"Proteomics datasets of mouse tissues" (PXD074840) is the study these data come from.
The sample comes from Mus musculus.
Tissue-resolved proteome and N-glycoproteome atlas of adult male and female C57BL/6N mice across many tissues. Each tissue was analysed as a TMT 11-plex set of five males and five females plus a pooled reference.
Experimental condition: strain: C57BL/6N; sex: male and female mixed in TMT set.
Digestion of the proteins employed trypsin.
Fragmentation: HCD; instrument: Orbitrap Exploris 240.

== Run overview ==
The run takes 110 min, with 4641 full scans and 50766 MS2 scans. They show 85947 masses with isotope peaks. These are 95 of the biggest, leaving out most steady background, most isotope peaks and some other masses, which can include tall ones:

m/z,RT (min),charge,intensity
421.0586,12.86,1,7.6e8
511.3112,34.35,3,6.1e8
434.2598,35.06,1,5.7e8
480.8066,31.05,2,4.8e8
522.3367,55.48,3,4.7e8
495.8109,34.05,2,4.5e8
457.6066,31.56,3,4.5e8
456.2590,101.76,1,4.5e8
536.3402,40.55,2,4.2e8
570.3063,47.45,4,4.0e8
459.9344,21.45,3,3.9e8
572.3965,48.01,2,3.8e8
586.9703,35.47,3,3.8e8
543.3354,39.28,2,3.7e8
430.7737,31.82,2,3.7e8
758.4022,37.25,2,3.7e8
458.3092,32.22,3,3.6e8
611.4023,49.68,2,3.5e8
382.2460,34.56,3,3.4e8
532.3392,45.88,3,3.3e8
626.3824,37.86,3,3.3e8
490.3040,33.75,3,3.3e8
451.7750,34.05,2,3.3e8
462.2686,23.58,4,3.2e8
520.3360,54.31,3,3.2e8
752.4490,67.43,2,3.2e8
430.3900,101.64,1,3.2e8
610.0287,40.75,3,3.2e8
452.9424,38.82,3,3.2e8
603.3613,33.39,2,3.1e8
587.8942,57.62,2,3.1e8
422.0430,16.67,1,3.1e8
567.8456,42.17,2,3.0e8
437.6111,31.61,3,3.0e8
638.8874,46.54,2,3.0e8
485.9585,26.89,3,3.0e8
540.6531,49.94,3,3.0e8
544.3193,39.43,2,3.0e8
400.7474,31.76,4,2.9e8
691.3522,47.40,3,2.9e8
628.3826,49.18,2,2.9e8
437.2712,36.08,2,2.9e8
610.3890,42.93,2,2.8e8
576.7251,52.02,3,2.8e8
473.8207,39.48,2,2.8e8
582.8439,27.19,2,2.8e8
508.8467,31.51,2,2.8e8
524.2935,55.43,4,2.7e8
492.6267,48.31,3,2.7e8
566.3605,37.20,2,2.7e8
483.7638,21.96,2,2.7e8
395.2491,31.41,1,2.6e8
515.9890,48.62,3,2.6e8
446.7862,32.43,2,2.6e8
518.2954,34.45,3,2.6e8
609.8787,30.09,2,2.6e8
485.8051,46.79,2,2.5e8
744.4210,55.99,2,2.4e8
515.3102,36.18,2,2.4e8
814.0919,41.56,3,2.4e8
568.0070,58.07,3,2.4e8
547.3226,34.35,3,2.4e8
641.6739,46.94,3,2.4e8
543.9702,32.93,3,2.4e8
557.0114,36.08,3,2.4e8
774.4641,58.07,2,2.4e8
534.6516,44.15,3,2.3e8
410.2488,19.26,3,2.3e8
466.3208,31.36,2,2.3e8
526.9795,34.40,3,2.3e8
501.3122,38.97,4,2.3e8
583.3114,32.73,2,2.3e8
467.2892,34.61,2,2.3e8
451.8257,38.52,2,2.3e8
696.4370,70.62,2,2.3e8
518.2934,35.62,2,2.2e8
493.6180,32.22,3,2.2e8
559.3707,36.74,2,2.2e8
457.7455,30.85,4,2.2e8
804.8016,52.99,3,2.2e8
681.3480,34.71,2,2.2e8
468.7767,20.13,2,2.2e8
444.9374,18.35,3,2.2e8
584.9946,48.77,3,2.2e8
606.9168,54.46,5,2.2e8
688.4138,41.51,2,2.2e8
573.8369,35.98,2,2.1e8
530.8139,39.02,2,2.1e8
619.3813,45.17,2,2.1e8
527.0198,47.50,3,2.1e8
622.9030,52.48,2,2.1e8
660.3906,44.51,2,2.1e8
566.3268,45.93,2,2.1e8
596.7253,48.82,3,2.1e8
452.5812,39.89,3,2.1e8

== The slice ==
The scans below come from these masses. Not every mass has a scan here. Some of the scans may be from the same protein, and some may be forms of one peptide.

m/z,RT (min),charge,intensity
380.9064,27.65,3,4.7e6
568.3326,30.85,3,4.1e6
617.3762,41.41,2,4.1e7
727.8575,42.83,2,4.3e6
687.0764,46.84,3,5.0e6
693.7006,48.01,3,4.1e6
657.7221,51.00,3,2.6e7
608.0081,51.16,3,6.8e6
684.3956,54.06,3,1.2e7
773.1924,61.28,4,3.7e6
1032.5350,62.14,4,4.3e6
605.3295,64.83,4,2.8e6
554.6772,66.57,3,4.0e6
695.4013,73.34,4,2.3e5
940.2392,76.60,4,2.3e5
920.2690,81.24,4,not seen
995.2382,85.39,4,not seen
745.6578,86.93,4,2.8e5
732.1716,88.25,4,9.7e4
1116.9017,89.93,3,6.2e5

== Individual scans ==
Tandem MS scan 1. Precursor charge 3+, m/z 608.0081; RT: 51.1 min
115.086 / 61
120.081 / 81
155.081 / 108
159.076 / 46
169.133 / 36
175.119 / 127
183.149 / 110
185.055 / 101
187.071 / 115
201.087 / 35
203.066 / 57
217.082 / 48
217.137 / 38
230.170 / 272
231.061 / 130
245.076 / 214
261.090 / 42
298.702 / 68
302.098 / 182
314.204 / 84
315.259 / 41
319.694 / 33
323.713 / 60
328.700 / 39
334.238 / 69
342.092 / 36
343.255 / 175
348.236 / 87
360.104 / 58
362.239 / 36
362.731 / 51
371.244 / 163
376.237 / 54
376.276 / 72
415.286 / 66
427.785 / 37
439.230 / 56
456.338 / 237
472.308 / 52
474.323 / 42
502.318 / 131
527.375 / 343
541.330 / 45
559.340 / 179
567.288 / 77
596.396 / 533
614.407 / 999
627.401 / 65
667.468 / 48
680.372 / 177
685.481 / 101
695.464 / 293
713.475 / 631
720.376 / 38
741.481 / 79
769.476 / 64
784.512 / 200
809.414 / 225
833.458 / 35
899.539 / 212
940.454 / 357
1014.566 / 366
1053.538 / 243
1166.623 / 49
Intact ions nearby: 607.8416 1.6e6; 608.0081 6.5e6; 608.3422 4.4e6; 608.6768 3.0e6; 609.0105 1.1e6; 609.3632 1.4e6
Proposed sequence: SGK(+229.16)GPILMELQTYR 0.99
Protein: Pyruvate dehydrogenase E1 component subunit alpha, somatic form, mitochondrial (Pdha1, P35486)
Assigned peaks:
mz,ion
175.12,y1 +R
439.23,y3 +TY
567.29,y4 +Q
680.37,y5 +L
809.41,y6 +E
940.45,y7 +M
1053.54,y8 +L
1166.62,y9 +I
502.32,b3 +SGK(+229.16)
559.34,b4 +G
328.70,b5 2+ +P
769.48,b6 +I
541.33,b4-H2O
319.69,b5-H2O 2+
376.24,b6-H2O 2+
474.32,a3
741.48,a6
472.31,int. GK(+229.16)G
230.17,intact tag

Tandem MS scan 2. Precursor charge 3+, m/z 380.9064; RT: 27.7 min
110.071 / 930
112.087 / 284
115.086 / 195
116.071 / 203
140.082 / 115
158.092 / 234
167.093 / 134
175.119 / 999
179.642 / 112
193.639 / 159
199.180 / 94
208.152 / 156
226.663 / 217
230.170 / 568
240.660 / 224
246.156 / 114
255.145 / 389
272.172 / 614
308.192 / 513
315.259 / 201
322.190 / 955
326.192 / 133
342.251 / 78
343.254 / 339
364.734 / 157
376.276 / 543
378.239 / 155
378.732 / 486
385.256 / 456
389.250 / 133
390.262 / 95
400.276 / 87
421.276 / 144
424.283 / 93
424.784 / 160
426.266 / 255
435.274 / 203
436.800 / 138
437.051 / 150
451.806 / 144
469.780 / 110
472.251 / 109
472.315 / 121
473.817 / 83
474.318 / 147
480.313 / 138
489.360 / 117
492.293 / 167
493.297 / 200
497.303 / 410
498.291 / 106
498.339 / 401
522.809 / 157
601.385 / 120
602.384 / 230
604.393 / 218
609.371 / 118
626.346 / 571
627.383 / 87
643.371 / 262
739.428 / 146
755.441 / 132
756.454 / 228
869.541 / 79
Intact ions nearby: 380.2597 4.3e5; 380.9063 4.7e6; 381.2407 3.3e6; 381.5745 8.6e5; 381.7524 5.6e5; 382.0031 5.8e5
Proposed sequence: (+229.16)-RGAEILPR 0.99
Protein: Unconventional myosin-VI (Myo6, Q64331)
Assigned peaks:
mz,ion
175.12,y1 +R
272.17,y2 +P
385.26,y3 +L
498.34,y4 +I
627.38,y5 +E
755.44,y7 +GA
193.64,b1 2+ +(+229.16)-R
643.37,b4 +GAE
322.19,b4 2+
756.45,b5 +I
378.73,b5 2+
869.54,b6 +L
435.27,b6 2+
158.09,y1-NH3
255.15,y2-NH3
609.37,y5-H2O
426.27,b2-NH3
497.30,b3-NH3
626.35,b4-NH3
739.43,b5-NH3
112.09,R-NH3 immonium
230.17,intact tag

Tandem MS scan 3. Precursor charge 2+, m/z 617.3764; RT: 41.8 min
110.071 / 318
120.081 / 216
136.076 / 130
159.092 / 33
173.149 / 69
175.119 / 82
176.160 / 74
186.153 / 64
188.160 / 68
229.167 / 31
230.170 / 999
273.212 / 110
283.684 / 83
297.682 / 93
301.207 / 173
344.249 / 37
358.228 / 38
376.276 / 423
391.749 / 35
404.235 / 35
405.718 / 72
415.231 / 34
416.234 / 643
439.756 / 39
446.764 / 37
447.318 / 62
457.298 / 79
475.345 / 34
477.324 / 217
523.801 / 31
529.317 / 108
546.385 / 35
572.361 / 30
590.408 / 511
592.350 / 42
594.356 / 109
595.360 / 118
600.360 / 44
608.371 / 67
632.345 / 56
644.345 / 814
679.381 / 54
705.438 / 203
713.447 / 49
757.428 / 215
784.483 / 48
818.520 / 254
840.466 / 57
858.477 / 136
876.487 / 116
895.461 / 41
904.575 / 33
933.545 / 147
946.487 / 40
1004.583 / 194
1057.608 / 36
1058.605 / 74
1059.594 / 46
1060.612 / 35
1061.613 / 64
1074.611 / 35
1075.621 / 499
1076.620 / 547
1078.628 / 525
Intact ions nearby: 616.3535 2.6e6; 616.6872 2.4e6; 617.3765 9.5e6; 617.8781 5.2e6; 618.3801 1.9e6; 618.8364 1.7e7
Proposed sequence: (+229.16)-ADIDLTK(+229.16) 0.99
Protein: Small ribosomal subunit protein uS13 (Rps18, P62270) (or a close relative)
Assigned peaks:
mz,ion
376.28,y1 +K(+229.16)
477.32,y2 +T
590.41,y3 +L
705.44,y4 +D
818.52,y5 +I
933.55,y6 +D
301.21,b1 +(+229.16)-A
416.23,b2 +D
529.32,b3 +I
644.35,b4 +D
757.43,b5 +L
858.48,b6 +T
840.47,b6-H2O
273.21,a1
608.37,parent-H2O 2+
230.17,intact tag

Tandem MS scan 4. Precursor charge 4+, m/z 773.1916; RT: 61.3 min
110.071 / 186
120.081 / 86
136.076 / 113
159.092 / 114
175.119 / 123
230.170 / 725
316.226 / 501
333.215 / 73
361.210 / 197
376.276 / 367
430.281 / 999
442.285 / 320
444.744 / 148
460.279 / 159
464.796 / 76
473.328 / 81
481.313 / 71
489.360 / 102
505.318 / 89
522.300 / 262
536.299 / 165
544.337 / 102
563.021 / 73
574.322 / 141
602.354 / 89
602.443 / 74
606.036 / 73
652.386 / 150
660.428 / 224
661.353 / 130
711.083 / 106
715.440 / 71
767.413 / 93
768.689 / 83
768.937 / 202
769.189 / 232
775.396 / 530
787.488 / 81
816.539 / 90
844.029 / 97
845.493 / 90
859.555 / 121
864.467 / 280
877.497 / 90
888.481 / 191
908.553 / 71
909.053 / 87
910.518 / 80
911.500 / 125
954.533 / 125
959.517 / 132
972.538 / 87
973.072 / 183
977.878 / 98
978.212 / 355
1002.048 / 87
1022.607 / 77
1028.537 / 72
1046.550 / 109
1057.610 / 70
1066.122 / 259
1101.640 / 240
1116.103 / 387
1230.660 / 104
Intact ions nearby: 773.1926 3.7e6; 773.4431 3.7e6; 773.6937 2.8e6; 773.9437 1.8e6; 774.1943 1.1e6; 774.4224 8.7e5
Proposed sequence: (+229.16)-MVNSNLASVEELK(+229.16)EIDVEVRK(+229.16) 0.99
Protein: Pyruvate dehydrogenase E1 component subunit alpha, somatic form, mitochondrial (Pdha1, P35486)
Assigned peaks:
mz,ion
376.28,y1 +K(+229.16)
316.23,y3 2+ +VR
859.56,y5 +VE
430.28,y5 2+
544.34,y7 2+ +ID
787.49,y9 2+ +K(+229.16)E
844.03,y10 2+ +L
563.02,y10 3+
908.55,y11 2+ +E
606.04,y11 3+
973.07,y12 2+ +E
1022.61,y13 2+ +V
1066.12,y14 2+ +S
711.08,y14 3+
1101.64,y15 2+ +A
877.50,y19 3+
910.52,y20 3+ +V
361.21,b1 +(+229.16)-M
460.28,b2 +V
574.32,b3 +N
661.35,b4 +S
775.40,b5 +N
888.48,b6 +L
959.52,b7 +A
1046.55,b8 +S
1002.05,b14 2+
1116.10,b16 2+ +ID
1057.61,y14-NH3 2+
1028.54,b8-H2O
333.22,a1
768.69,parent-H2O 4+
768.94,parent-NH3 4+
230.17,intact tag
769.19,parent-NH3 4+ 13C
909.05,y11 2+ 13C

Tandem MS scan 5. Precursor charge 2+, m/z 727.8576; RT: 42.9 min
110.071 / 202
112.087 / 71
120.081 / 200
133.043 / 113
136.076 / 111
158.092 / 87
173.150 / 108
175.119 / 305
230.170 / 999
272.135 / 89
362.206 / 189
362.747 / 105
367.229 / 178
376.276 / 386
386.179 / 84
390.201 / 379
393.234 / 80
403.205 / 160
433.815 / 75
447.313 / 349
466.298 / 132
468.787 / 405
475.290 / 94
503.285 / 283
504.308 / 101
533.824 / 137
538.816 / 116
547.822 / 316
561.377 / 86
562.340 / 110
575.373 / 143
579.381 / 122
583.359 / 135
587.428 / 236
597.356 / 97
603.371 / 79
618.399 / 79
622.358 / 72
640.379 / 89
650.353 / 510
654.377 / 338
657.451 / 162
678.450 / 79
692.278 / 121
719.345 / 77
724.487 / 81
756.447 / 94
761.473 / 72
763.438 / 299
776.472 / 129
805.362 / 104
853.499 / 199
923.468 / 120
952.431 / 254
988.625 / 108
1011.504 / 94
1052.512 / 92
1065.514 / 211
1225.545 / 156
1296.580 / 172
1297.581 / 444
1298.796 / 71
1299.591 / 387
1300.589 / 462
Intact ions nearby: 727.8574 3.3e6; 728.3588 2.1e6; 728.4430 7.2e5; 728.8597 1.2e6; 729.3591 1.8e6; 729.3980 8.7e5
Proposed sequence: (+229.16)-C(+57.02)IFIC(+57.02)ENNR 0.99
Protein: Pyruvate dehydrogenase E1 component subunit alpha, somatic form, mitochondrial (Pdha1, P35486)
Assigned peaks:
mz,ion
175.12,y1 +R
403.21,y3 +NN
692.28,y5 +C(+57.02)E
805.36,y6 +I
952.43,y7 +F
1065.51,y8 +I
390.20,b1 +(+229.16)-C(+57.02)
503.29,b2 +I
650.35,b3 +F
763.44,b4 +I
923.47,b5 +C(+57.02)
1052.51,b6 +E
158.09,y1-NH3
272.14,y2-NH3
386.18,y3-NH3
362.21,a1
475.29,a2
622.36,a3
719.35,parent-NH3 2+
112.09,R-NH3 immonium
120.08,F immonium
133.04,C(cam) immonium
230.17,intact tag

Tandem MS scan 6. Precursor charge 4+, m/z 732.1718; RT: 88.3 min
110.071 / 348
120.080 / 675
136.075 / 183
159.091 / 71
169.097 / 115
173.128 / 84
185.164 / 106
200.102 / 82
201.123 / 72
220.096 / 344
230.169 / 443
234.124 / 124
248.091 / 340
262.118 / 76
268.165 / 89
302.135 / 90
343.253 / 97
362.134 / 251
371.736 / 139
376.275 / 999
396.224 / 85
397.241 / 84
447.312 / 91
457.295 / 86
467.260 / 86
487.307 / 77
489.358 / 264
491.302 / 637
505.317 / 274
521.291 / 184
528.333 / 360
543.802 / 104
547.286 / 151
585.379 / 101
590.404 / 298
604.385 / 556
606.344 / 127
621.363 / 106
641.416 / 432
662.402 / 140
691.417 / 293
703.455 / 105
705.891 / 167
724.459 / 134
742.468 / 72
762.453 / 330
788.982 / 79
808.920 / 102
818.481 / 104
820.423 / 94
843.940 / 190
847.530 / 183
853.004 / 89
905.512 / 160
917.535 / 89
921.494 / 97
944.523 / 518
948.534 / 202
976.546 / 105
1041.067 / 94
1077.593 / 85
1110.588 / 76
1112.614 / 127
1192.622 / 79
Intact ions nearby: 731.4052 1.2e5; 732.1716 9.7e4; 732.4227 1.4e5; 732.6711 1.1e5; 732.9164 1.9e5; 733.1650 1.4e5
Proposed sequence: (+229.16)-LFMLLLEK(+229.16)EEQMDGTVTLK(+229.16) 0.90
Protein: DNA damage-binding protein 1 (Ddb1, Q3U1J4)
Assigned peaks:
mz,ion
376.28,y1 +K(+229.16)
489.36,y2 +L
590.40,y3 +T
343.25,b1 +(+229.16)-L
621.36,b3 +FM
847.53,b5 +LL
853.00,b10 2+
1110.59,b15-NH3 2+
120.08,F immonium
230.17,intact tag

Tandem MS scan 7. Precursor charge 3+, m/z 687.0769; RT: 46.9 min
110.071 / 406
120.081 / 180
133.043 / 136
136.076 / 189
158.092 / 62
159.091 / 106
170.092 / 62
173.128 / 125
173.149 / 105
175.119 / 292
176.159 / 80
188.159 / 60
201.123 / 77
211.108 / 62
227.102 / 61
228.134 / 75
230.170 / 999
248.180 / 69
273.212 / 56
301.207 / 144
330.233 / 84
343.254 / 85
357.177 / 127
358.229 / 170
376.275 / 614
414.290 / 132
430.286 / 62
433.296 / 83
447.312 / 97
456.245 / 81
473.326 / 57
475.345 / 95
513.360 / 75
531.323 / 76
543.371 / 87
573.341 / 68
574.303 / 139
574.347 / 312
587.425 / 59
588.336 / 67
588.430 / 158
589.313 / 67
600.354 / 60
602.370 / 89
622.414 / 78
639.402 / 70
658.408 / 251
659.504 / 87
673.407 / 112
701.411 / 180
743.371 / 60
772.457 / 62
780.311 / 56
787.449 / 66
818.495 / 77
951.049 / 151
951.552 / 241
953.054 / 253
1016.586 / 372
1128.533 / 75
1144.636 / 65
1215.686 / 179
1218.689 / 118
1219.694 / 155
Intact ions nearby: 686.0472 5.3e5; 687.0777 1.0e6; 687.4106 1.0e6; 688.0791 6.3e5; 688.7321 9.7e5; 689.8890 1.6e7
Proposed sequence: (+229.16)-ALVSEWK(+229.16)EPQGK(+229.16) 0.99
Protein: DNA damage-binding protein 1 (Ddb1, Q3U1J4)
Assigned peaks:
mz,ion
376.28,y1 +K(+229.16)
433.30,y2 +G
658.41,y4 +PQ
787.45,y5 +E
301.21,b1 +(+229.16)-A
414.29,b2 +L
513.36,b3 +V
701.41,b8 2+
273.21,a1
159.09,W immonium
230.17,intact tag

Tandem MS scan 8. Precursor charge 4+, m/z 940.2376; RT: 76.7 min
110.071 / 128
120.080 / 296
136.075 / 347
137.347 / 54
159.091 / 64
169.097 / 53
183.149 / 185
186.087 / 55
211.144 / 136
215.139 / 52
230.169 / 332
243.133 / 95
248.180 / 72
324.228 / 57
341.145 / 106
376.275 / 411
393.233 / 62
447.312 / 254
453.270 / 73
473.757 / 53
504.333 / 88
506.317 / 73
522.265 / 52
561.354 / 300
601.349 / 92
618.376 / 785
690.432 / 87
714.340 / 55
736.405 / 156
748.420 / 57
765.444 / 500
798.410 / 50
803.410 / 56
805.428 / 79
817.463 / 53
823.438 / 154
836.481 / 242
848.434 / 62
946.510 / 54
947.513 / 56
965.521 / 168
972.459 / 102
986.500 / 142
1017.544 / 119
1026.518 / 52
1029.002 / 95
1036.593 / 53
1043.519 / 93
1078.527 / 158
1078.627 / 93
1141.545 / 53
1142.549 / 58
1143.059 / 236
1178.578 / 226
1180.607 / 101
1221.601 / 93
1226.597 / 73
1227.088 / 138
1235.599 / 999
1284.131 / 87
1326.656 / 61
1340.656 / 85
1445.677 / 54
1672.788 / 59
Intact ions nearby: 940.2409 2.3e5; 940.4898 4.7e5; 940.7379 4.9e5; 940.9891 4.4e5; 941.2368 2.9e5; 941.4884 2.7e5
Proposed sequence: (+229.16)-YLTESYGTGQDIDDRIVEANPLLEAFGNAK(+229.16) 0.99
Protein: Unconventional myosin-VI (Myo6, Q64331)
Assigned peaks:
mz,ion
376.28,y1 +K(+229.16)
447.31,y2 +A
561.35,y3 +N
618.38,y4 +G
765.44,y5 +F
836.48,y6 +A
965.52,y7 +E
393.23,b1 +(+229.16)-Y
506.32,b2 +L
736.41,b4 +TE
823.44,b5 +S
986.50,b6 +Y
1043.52,b7 +G
1672.79,b13
972.46,b15 2+ +DR
1029.00,b16 2+ +I
1078.53,b17 2+ +V
1143.06,b18 2+ +E
1178.58,b19 2+ +A
1235.60,b20 2+ +N
1284.13,b21 2+ +P
1340.66,b22 2+ +L
601.35,y4-NH3
748.42,y5-NH3
947.51,y7-H2O
805.43,b5-H2O
1226.60,b20-H2O 2+
1227.09,b20-NH3 2+
183.15,int. PL-CO
186.09,int. GQ
211.14,int. PL
215.14,int. LT
243.13,int. LE
324.23,int. PLL
453.27,int. PLLE
120.08,F immonium
136.08,Y immonium
230.17,intact tag

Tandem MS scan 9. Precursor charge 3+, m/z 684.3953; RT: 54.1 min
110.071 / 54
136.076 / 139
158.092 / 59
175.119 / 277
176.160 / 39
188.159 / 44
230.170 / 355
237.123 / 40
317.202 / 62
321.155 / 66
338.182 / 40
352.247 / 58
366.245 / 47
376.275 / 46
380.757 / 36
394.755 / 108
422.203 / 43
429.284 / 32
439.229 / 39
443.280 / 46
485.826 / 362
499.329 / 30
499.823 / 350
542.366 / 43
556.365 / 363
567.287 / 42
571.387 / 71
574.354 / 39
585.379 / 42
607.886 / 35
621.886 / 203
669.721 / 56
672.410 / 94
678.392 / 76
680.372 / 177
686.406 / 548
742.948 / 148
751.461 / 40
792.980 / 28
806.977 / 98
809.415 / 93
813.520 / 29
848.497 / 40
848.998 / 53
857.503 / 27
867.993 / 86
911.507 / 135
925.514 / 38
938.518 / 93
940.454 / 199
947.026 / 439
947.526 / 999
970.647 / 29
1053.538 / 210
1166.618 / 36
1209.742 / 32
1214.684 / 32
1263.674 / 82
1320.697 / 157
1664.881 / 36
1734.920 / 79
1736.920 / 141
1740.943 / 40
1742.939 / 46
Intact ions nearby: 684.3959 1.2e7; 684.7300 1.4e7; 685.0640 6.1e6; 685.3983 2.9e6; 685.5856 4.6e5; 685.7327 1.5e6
Compared with scan 1, the neutral mass is about 229.16 Da heavier. The peaks in common include that scan's y1, y3, y4, y5, y6, y7, y8 and y9. Moved by the same mass, divided by the ion's charge: that scan's b5 2+ to 443.28.
Proposed sequence: (+229.16)-SGK(+229.16)GPILMELQTYR 0.99
Protein: Pyruvate dehydrogenase E1 component subunit alpha, somatic form, mitochondrial (Pdha1, P35486)
Assigned peaks:
mz,ion
175.12,y1 +R
338.18,y2 +Y
439.23,y3 +T
567.29,y4 +Q
680.37,y5 +L
809.42,y6 +E
940.45,y7 +M
1053.54,y8 +L
1166.62,y9 +I
1263.67,y10 +P
1320.70,y11 +G
867.99,y13 2+ +GK(+229.16)
317.20,b1 +(+229.16)-S
366.25,b3 2+ +GK(+229.16)
394.76,b4 2+ +G
443.28,b5 2+ +P
499.82,b6 2+ +I
556.37,b7 2+ +L
621.89,b8 2+ +M
686.41,b9 2+ +E
742.95,b10 2+ +L
806.98,b11 2+ +Q
857.50,b12 2+ +T
158.09,y1-NH3
321.16,y2-NH3
422.20,y3-NH3
848.50,b12-H2O 2+
678.39,parent-H2O 3+
136.08,Y immonium
230.17,intact tag
849.00,b12-H2O 2+ 13C

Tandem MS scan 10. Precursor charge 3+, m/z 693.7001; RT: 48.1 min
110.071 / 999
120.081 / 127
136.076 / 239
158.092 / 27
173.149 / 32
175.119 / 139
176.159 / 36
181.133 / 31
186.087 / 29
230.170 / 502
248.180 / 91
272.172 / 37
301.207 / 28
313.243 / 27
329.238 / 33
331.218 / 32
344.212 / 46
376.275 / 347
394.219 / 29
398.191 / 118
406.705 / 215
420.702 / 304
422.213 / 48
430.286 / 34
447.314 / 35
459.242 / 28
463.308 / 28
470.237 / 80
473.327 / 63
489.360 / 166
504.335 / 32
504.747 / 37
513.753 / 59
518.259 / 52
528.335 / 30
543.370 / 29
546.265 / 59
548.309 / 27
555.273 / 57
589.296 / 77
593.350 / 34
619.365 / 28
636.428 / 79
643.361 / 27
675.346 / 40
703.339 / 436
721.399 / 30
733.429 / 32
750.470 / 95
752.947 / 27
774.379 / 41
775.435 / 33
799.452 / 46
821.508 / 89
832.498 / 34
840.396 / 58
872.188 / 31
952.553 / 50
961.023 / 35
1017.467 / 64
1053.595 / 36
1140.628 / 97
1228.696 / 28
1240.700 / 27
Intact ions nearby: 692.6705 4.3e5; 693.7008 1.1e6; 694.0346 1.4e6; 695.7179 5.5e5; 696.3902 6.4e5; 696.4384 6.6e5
Proposed sequence: (+229.16)-GAC(+57.02)ANHVSTMANFLK(+229.16) 0.99
Protein: Drebrin-like protein (Dbnl, Q62418)
Assigned peaks:
mz,ion
376.28,y1 +K(+229.16)
489.36,y2 +L
636.43,y3 +F
750.47,y4 +N
821.51,y5 +A
952.55,y6 +M
1053.60,y7 +T
1140.63,y8 +S
518.26,b3 +(+229.16)-GAC(+57.02)
589.30,b4 +A
703.34,b5 +N
840.40,b6 +H
420.70,b6 2+
470.24,b7 2+ +V
513.75,b8 2+ +S
504.75,b8-H2O 2+
555.27,b9-H2O 2+
675.35,a5
158.09,int. AN-CO
186.09,int. AN
422.21,int. ANHV
110.07,H immonium
120.08,F immonium
230.17,intact tag

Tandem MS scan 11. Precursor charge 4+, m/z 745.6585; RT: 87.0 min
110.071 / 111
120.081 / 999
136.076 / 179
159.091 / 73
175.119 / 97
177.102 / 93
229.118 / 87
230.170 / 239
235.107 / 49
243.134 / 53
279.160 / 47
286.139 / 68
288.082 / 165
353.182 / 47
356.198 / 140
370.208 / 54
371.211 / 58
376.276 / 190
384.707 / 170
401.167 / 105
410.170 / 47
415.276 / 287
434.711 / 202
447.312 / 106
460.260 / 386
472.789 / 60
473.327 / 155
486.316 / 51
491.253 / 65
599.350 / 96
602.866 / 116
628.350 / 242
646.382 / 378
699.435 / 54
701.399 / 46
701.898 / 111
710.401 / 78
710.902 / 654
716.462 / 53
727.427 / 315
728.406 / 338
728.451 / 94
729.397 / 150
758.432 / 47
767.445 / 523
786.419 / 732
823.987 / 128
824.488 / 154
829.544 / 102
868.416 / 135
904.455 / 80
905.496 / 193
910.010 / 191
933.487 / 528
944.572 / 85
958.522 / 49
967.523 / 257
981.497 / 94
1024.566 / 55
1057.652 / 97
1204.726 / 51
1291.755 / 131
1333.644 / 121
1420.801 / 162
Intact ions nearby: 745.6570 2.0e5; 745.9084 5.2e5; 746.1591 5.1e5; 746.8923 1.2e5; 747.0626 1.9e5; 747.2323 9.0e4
Proposed sequence: (+229.16)-TEPATGFIDGDLIESFLDISRPK(+229.16) 0.99
Protein: DNA damage-binding protein 1 (Ddb1, Q3U1J4)
Assigned peaks:
mz,ion
376.28,y1 +K(+229.16)
473.33,y2 +P
716.46,y4 +SR
829.54,y5 +I
415.28,y5 2+
944.57,y6 +D
472.79,y6 2+
1057.65,y7 +L
1204.73,y8 +F
602.87,y8 2+
1291.76,y9 +S
646.38,y9 2+
1420.80,y10 +E
710.90,y10 2+
767.45,y11 2+ +I
823.99,y12 2+ +L
910.01,y14 2+ +GD
967.52,y15 2+ +D
460.26,b2 +(+229.16)-TE
628.35,b4 +PA
729.40,b5 +T
786.42,b6 +G
933.49,b7 +F
1333.64,b11
699.44,y4-NH3
701.90,y10-H2O 2+
758.43,y11-H2O 2+
958.52,y15-H2O 2+
701.40,a5
905.50,a7
229.12,int. ID
235.11,int. SF
243.13,int. IE
286.14,int. IDG
288.08,int. DGD
401.17,int. IDGD
120.08,F immonium
230.17,intact tag
824.49,y12 2+ 13C

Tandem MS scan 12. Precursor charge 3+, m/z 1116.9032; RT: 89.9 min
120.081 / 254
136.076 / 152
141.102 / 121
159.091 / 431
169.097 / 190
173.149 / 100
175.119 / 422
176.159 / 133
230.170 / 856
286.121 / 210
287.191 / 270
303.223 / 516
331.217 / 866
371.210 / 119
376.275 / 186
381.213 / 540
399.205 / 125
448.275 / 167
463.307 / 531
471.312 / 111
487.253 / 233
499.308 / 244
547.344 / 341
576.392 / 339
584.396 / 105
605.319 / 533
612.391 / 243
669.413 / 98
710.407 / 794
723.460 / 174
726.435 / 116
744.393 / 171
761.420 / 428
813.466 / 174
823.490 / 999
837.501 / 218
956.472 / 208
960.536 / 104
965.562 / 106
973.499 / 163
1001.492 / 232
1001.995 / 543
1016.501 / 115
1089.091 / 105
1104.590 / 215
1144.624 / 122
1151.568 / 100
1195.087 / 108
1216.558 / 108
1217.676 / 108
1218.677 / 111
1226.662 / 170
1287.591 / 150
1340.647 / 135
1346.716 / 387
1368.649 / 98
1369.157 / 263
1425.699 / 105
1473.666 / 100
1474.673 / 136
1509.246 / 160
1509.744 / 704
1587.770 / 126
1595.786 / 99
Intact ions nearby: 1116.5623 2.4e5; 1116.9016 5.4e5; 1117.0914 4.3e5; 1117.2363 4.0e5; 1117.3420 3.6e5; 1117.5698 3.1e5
Proposed sequence: unassigned
Seems to contain ions of: (+229.16)-FAVYLPPQAESGK(+229.16)C(+57.02)PALYWLSGLTC(+57.02)TEQNFISK(+229.16)/4 at m/z 1116.59, with y1 376.28, b2 448.28, y2 463.31, b3 547.34, y3 576.39, b4 710.41, y4 723.46, b5 823.49, y5 837.50, y6 965.56

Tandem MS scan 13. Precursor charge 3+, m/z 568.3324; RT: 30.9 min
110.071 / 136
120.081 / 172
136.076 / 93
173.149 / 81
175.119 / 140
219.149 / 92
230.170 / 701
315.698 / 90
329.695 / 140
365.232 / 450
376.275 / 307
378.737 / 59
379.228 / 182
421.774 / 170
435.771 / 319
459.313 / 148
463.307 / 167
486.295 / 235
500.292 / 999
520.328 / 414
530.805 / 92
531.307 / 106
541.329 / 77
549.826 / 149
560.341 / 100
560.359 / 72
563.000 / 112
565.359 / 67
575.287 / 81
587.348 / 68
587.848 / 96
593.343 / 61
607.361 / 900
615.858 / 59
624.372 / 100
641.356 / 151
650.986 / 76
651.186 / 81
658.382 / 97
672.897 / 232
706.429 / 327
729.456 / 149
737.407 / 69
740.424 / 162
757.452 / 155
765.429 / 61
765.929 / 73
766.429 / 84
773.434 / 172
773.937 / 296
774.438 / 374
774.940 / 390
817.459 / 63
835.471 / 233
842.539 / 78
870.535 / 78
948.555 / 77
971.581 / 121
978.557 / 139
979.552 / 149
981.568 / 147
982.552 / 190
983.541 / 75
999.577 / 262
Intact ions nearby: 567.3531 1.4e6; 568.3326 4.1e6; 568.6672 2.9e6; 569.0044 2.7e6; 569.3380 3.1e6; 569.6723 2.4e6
Proposed sequence: (+229.16)-ETDK(+229.16)QILQNR 0.90
Protein: Unconventional myosin-VI (Myo6, Q64331)
Assigned peaks:
mz,ion
175.12,y1 +R
672.90,y9 2+
575.29,b3 +(+229.16)-ETD
530.81,b5 2+ +K(+229.16)Q
587.35,b6 2+ +I
230.17,intact tag
531.31,b5 2+ 13C
587.85,b6 2+ 13C

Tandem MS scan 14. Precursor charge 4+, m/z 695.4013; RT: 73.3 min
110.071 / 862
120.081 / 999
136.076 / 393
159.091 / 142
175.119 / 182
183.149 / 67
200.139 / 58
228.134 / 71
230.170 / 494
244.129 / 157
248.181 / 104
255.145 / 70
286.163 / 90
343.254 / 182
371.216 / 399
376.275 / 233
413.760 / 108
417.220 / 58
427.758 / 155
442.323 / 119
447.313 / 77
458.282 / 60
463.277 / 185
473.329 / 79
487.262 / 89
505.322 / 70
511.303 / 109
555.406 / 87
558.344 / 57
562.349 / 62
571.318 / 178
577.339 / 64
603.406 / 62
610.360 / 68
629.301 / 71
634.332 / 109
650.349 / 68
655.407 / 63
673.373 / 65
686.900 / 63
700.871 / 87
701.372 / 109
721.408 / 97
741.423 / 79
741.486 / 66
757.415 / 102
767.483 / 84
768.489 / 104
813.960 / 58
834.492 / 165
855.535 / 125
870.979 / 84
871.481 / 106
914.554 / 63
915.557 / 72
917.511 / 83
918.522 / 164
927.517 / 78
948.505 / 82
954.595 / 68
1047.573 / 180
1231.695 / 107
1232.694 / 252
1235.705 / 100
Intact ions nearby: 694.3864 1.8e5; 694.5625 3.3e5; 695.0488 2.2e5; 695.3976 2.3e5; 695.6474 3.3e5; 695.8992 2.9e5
Proposed sequence: (+229.16)-FGHLGLAINLITYDDRFNLK(+229.16) 0.99
Protein: Probable ATP-dependent RNA helicase DDX6 (Ddx6, P54823)
Assigned peaks:
mz,ion
376.28,y1 +K(+229.16)
603.41,y3 +NL
511.30,y6 2+ +DRF
650.35,y8 2+ +YD
700.87,y9 2+ +T
757.42,y10 2+ +I
813.96,y11 2+ +L
870.98,y12 2+ +N
927.52,y13 2+ +I
571.32,b3 +(+229.16)-FGH
286.16,b3 2+
741.42,b5 +LG
371.22,b5 2+
427.76,b6 2+ +L
463.28,b7 2+ +A
918.52,y13-H2O 2+
200.14,int. IN-CO
228.13,int. IN
110.07,H immonium
120.08,F immonium
136.08,Y immonium
230.17,intact tag
701.37,y9 2+ 13C
871.48,y12 2+ 13C

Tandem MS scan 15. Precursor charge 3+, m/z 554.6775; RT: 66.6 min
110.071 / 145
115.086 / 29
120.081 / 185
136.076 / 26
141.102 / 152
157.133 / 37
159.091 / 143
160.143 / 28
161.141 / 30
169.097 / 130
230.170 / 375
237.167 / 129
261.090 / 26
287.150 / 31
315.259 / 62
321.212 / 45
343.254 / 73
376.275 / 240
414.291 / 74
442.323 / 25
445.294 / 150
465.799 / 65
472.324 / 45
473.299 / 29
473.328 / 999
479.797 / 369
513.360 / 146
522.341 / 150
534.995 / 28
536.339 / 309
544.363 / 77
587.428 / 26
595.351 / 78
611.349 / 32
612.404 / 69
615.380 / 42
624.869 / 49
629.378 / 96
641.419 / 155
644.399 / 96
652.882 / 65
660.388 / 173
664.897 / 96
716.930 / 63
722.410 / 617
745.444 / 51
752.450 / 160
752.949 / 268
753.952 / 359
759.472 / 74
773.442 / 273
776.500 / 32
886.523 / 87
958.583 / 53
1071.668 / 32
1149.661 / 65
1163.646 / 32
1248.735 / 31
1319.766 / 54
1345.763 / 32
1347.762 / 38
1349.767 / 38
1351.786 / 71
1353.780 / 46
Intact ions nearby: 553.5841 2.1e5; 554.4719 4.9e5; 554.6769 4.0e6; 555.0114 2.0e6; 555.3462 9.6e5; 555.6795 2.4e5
Proposed sequence: (+229.16)-IAVMELFRPK(+229.16) 0.99
Protein: DNA damage-binding protein 1 (Ddb1, Q3U1J4)
Assigned peaks:
mz,ion
376.28,y1 +K(+229.16)
473.33,y2 +P
237.17,y2 2+
776.50,y4 +FR
445.29,y5 2+ +L
1149.66,y7 +ME
1248.74,y8 +V
624.87,y8 2+
1319.77,y9 +A
660.39,y9 2+
343.25,b1 +(+229.16)-I
414.29,b2 +A
513.36,b3 +V
644.40,b4 +M
773.44,b5 +E
886.52,b6 +L
595.35,b8 2+ +FR
612.40,y3-NH3
759.47,y4-NH3
315.26,a1
745.44,a5
261.09,int. ME
120.08,F immonium
230.17,intact tag

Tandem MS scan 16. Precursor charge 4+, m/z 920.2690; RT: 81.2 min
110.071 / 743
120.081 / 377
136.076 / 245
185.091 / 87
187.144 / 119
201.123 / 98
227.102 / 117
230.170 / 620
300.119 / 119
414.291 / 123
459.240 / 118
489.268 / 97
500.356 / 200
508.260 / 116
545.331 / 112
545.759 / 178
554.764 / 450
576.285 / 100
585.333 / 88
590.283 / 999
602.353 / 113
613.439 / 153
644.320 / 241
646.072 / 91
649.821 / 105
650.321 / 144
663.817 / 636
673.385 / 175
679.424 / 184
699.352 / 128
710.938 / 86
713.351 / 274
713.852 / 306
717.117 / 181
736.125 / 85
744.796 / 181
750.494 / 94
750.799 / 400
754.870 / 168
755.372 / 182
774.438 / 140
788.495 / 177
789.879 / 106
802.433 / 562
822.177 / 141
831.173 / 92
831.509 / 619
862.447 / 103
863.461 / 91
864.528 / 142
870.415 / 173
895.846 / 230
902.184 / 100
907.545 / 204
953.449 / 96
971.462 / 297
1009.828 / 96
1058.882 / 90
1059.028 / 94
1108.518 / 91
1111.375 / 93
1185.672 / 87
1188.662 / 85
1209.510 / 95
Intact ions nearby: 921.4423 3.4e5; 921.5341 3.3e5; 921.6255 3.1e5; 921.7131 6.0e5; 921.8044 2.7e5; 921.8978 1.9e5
Proposed sequence: (+229.16)-YDPSIGIYGLDFYVVLGRPGFSIADK(+229.16)K(+229.16) 0.60 / anything else 0.40
Protein: Large ribosomal subunit protein uL5 (Rpl11, Q9CXW4), if the peptide is right
Assigned peaks:
mz,ion
710.94,y9 2+
545.33,y11 3+ +GR
1185.67,y17 2+
508.26,b2 +(+229.16)-YD
862.45,b6
120.08,F immonium
136.08,Y immonium
230.17,intact tag

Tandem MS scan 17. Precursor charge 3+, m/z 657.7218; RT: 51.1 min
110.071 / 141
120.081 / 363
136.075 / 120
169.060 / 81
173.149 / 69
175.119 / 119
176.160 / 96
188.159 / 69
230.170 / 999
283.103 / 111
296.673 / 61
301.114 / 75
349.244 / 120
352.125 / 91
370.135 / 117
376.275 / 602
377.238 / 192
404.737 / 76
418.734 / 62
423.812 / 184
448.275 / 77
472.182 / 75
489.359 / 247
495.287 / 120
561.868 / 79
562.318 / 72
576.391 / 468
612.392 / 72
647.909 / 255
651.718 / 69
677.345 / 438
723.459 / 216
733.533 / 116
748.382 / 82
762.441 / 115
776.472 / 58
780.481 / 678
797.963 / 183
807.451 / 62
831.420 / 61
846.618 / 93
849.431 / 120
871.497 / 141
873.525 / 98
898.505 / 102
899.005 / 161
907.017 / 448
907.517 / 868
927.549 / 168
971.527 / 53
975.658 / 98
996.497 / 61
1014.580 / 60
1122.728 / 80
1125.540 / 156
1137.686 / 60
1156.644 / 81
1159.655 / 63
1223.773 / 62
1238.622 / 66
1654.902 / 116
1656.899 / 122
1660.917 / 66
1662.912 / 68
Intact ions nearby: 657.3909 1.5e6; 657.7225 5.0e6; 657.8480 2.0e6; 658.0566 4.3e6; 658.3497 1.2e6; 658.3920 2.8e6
Proposed sequence: (+229.16)-FANDATFEIK(+229.16)K(+229.16) 0.99
Protein: Pyruvate dehydrogenase E1 component subunit alpha, somatic form, mitochondrial (Pdha1, P35486)
Assigned peaks:
mz,ion
376.28,y1 +K(+229.16)
733.53,y2 +K(+229.16)
846.62,y3 +I
423.81,y3 2+
975.66,y4 +E
1122.73,y5 +F
561.87,y5 2+
1223.77,y6 +T
612.39,y6 2+
647.91,y7 2+ +A
762.44,y9 2+ +ND
797.96,y10 2+ +A
377.24,b1 +(+229.16)-F
448.28,b2 +A
562.32,b3 +N
677.35,b4 +D
748.38,b5 +A
849.43,b6 +T
996.50,b7 +F
1125.54,b8 +E
1238.62,b9 +I
831.42,b6-H2O
349.24,a1
651.72,parent-H2O 3+
301.11,int. AND
120.08,F immonium
230.17,intact tag

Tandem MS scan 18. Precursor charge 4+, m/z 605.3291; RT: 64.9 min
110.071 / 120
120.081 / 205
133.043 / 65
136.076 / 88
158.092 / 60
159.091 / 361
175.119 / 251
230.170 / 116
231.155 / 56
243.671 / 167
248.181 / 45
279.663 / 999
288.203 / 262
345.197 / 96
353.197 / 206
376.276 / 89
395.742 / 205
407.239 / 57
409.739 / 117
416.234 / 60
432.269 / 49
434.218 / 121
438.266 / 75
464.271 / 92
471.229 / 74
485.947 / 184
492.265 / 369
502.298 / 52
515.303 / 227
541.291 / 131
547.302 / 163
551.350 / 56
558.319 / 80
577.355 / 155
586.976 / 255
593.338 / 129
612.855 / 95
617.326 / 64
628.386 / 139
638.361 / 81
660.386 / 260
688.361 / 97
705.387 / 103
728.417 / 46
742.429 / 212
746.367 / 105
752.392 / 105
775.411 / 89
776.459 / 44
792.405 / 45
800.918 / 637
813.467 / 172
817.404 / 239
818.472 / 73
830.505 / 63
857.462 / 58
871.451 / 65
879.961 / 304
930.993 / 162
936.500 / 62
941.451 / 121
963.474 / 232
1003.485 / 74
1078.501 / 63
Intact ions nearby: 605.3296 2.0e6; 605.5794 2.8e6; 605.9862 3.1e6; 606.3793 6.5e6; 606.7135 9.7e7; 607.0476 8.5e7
Proposed sequence: (+229.16)-RGDFIPGLRVDGMDILC(+57.02)VR 0.99
Protein: Pyruvate dehydrogenase E1 component subunit alpha, somatic form, mitochondrial (Pdha1, P35486)
Assigned peaks:
mz,ion
175.12,y1 +R
434.22,y3 +C(+57.02)V
547.30,y4 +L
660.39,y5 +I
775.41,y6 +D
963.47,y8 +GM
1078.50,y9 +D
752.39,y13 2+
800.92,y14 2+ +P
857.46,y15 2+ +I
930.99,y16 2+ +F
558.32,b3 +(+229.16)-RGD
279.66,b3 2+
705.39,b4 +F
353.20,b4 2+
818.47,b5 +I
409.74,b5 2+
728.42,b11 2+
485.95,b11 3+
879.96,b14 2+ +GMD
586.98,b14 3+
936.50,b15 2+ +I
158.09,y1-NH3
792.41,y14-NH3 2+
541.29,b3-NH3
688.36,b4-NH3
612.86,b9-NH3 2+
871.45,b14-NH3 2+
638.36,int. PGLRVD
120.08,F immonium
133.04,C(cam) immonium
230.17,intact tag

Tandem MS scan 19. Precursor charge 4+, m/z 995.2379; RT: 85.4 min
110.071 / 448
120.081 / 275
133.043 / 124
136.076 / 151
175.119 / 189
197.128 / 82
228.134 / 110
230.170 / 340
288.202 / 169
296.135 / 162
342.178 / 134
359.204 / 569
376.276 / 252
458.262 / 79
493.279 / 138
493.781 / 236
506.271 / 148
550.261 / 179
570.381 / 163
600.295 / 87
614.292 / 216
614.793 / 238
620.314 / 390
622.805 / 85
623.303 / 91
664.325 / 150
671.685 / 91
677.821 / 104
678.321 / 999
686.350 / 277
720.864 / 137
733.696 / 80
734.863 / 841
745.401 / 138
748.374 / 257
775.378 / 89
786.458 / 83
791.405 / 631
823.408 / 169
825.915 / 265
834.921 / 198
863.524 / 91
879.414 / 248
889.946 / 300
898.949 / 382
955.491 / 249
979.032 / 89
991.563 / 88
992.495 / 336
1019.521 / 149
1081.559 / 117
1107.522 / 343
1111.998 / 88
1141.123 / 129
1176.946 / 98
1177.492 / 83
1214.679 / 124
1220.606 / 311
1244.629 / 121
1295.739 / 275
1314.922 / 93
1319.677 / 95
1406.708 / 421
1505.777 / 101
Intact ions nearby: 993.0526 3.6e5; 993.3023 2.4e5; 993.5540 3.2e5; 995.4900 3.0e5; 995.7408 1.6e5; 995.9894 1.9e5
Proposed sequence: (+229.16)-MTSHHFEGAQILSQLQC(+57.02)SGMVSVLDLMQGGFPSR 0.99
Protein: Unconventional myosin-VI (Myo6, Q64331)
Assigned peaks:
mz,ion
175.12,y1 +R
359.20,y3 +PS
506.27,y4 +F
620.31,y6 +GG
748.37,y7 +Q
879.41,y8 +M
992.50,y9 +L
1107.52,y10 +D
1220.61,y11 +L
1319.68,y12 +V
1406.71,y13 +S
1505.78,y14 +V
686.35,b4
823.41,b5 +H
550.26,b7 2+ +FE
614.29,b9 2+ +GA
678.32,b10 2+ +Q
734.86,b11 2+ +I
791.41,b12 2+ +L
834.92,b13 2+ +S
898.95,b14 2+ +Q
955.49,b15 2+ +L
1019.52,b16 2+ +Q
342.18,y3-NH3
825.92,b13-H2O 2+
889.95,b14-H2O 2+
110.07,H immonium
120.08,F immonium
133.04,C(cam) immonium
230.17,intact tag
614.79,b9 2+ 13C

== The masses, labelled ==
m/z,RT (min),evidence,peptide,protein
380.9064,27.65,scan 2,(+229.16)-RGAEILPR,Myo6
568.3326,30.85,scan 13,(+229.16)-ETDK(+229.16)QILQNR,Myo6
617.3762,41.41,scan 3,(+229.16)-ADIDLTK(+229.16),Rps18 (or a close relative)
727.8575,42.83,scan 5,(+229.16)-C(+57.02)IFIC(+57.02)ENNR,Pdha1
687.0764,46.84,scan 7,(+229.16)-ALVSEWK(+229.16)EPQGK(+229.16),Ddb1
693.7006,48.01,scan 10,(+229.16)-GAC(+57.02)ANHVSTMANFLK(+229.16),Dbnl
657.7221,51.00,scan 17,(+229.16)-FANDATFEIK(+229.16)K(+229.16),Pdha1
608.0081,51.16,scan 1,SGK(+229.16)GPILMELQTYR,Pdha1
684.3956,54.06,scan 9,(+229.16)-SGK(+229.16)GPILMELQTYR,Pdha1
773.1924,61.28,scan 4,(+229.16)-MVNSNLASVEELK(+229.16)EIDVEVRK(+229.16),Pdha1
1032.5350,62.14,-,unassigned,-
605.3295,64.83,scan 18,(+229.16)-RGDFIPGLRVDGMDILC(+57.02)VR,Pdha1
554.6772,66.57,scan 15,(+229.16)-IAVMELFRPK(+229.16),Ddb1
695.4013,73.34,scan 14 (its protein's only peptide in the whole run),(+229.16)-FGHLGLAINLITYDDRFNLK(+229.16),Ddx6 (rests on one peptide)
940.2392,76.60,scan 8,(+229.16)-YLTESYGTGQDIDDRIVEANPLLEAFGNAK(+229.16),Myo6
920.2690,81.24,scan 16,(+229.16)-YDPSIGIYGLDFYVVLGRPGFSIADK(+229.16)K(+229.16) (uncertain),"Rpl11, if the peptide is right"
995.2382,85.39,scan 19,(+229.16)-MTSHHFEGAQILSQLQC(+57.02)SGMVSVLDLMQGGFPSR,Myo6
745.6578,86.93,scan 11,(+229.16)-TEPATGFIDGDLIESFLDISRPK(+229.16),Ddb1
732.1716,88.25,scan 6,(+229.16)-LFMLLLEK(+229.16)EEQMDGTVTLK(+229.16),Ddb1
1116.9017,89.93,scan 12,unassigned,-

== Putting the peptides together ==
- Scans 1, 4, 5, 9, 17 and 18: 5 peptides of Pyruvate dehydrogenase E1 component subunit alpha, somatic form, mitochondrial (Pdha1, P35486). These scans cover residues 30-40, 218-226, 245-263, 275-288 and 324-344 of its 390 residues.
- Scans 2, 8, 13 and 19: 4 peptides of Unconventional myosin-VI (Myo6, Q64331). These scans cover residues 167-196, 286-295, 675-708 and 1217-1224 of its 1262 residues.
- Scans 6, 7, 11 and 15: 4 peptides of DNA damage-binding protein 1 (Ddb1, Q3U1J4). These scans cover residues 61-70, 280-298, 485-496 and 1082-1104 of its 1140 residues.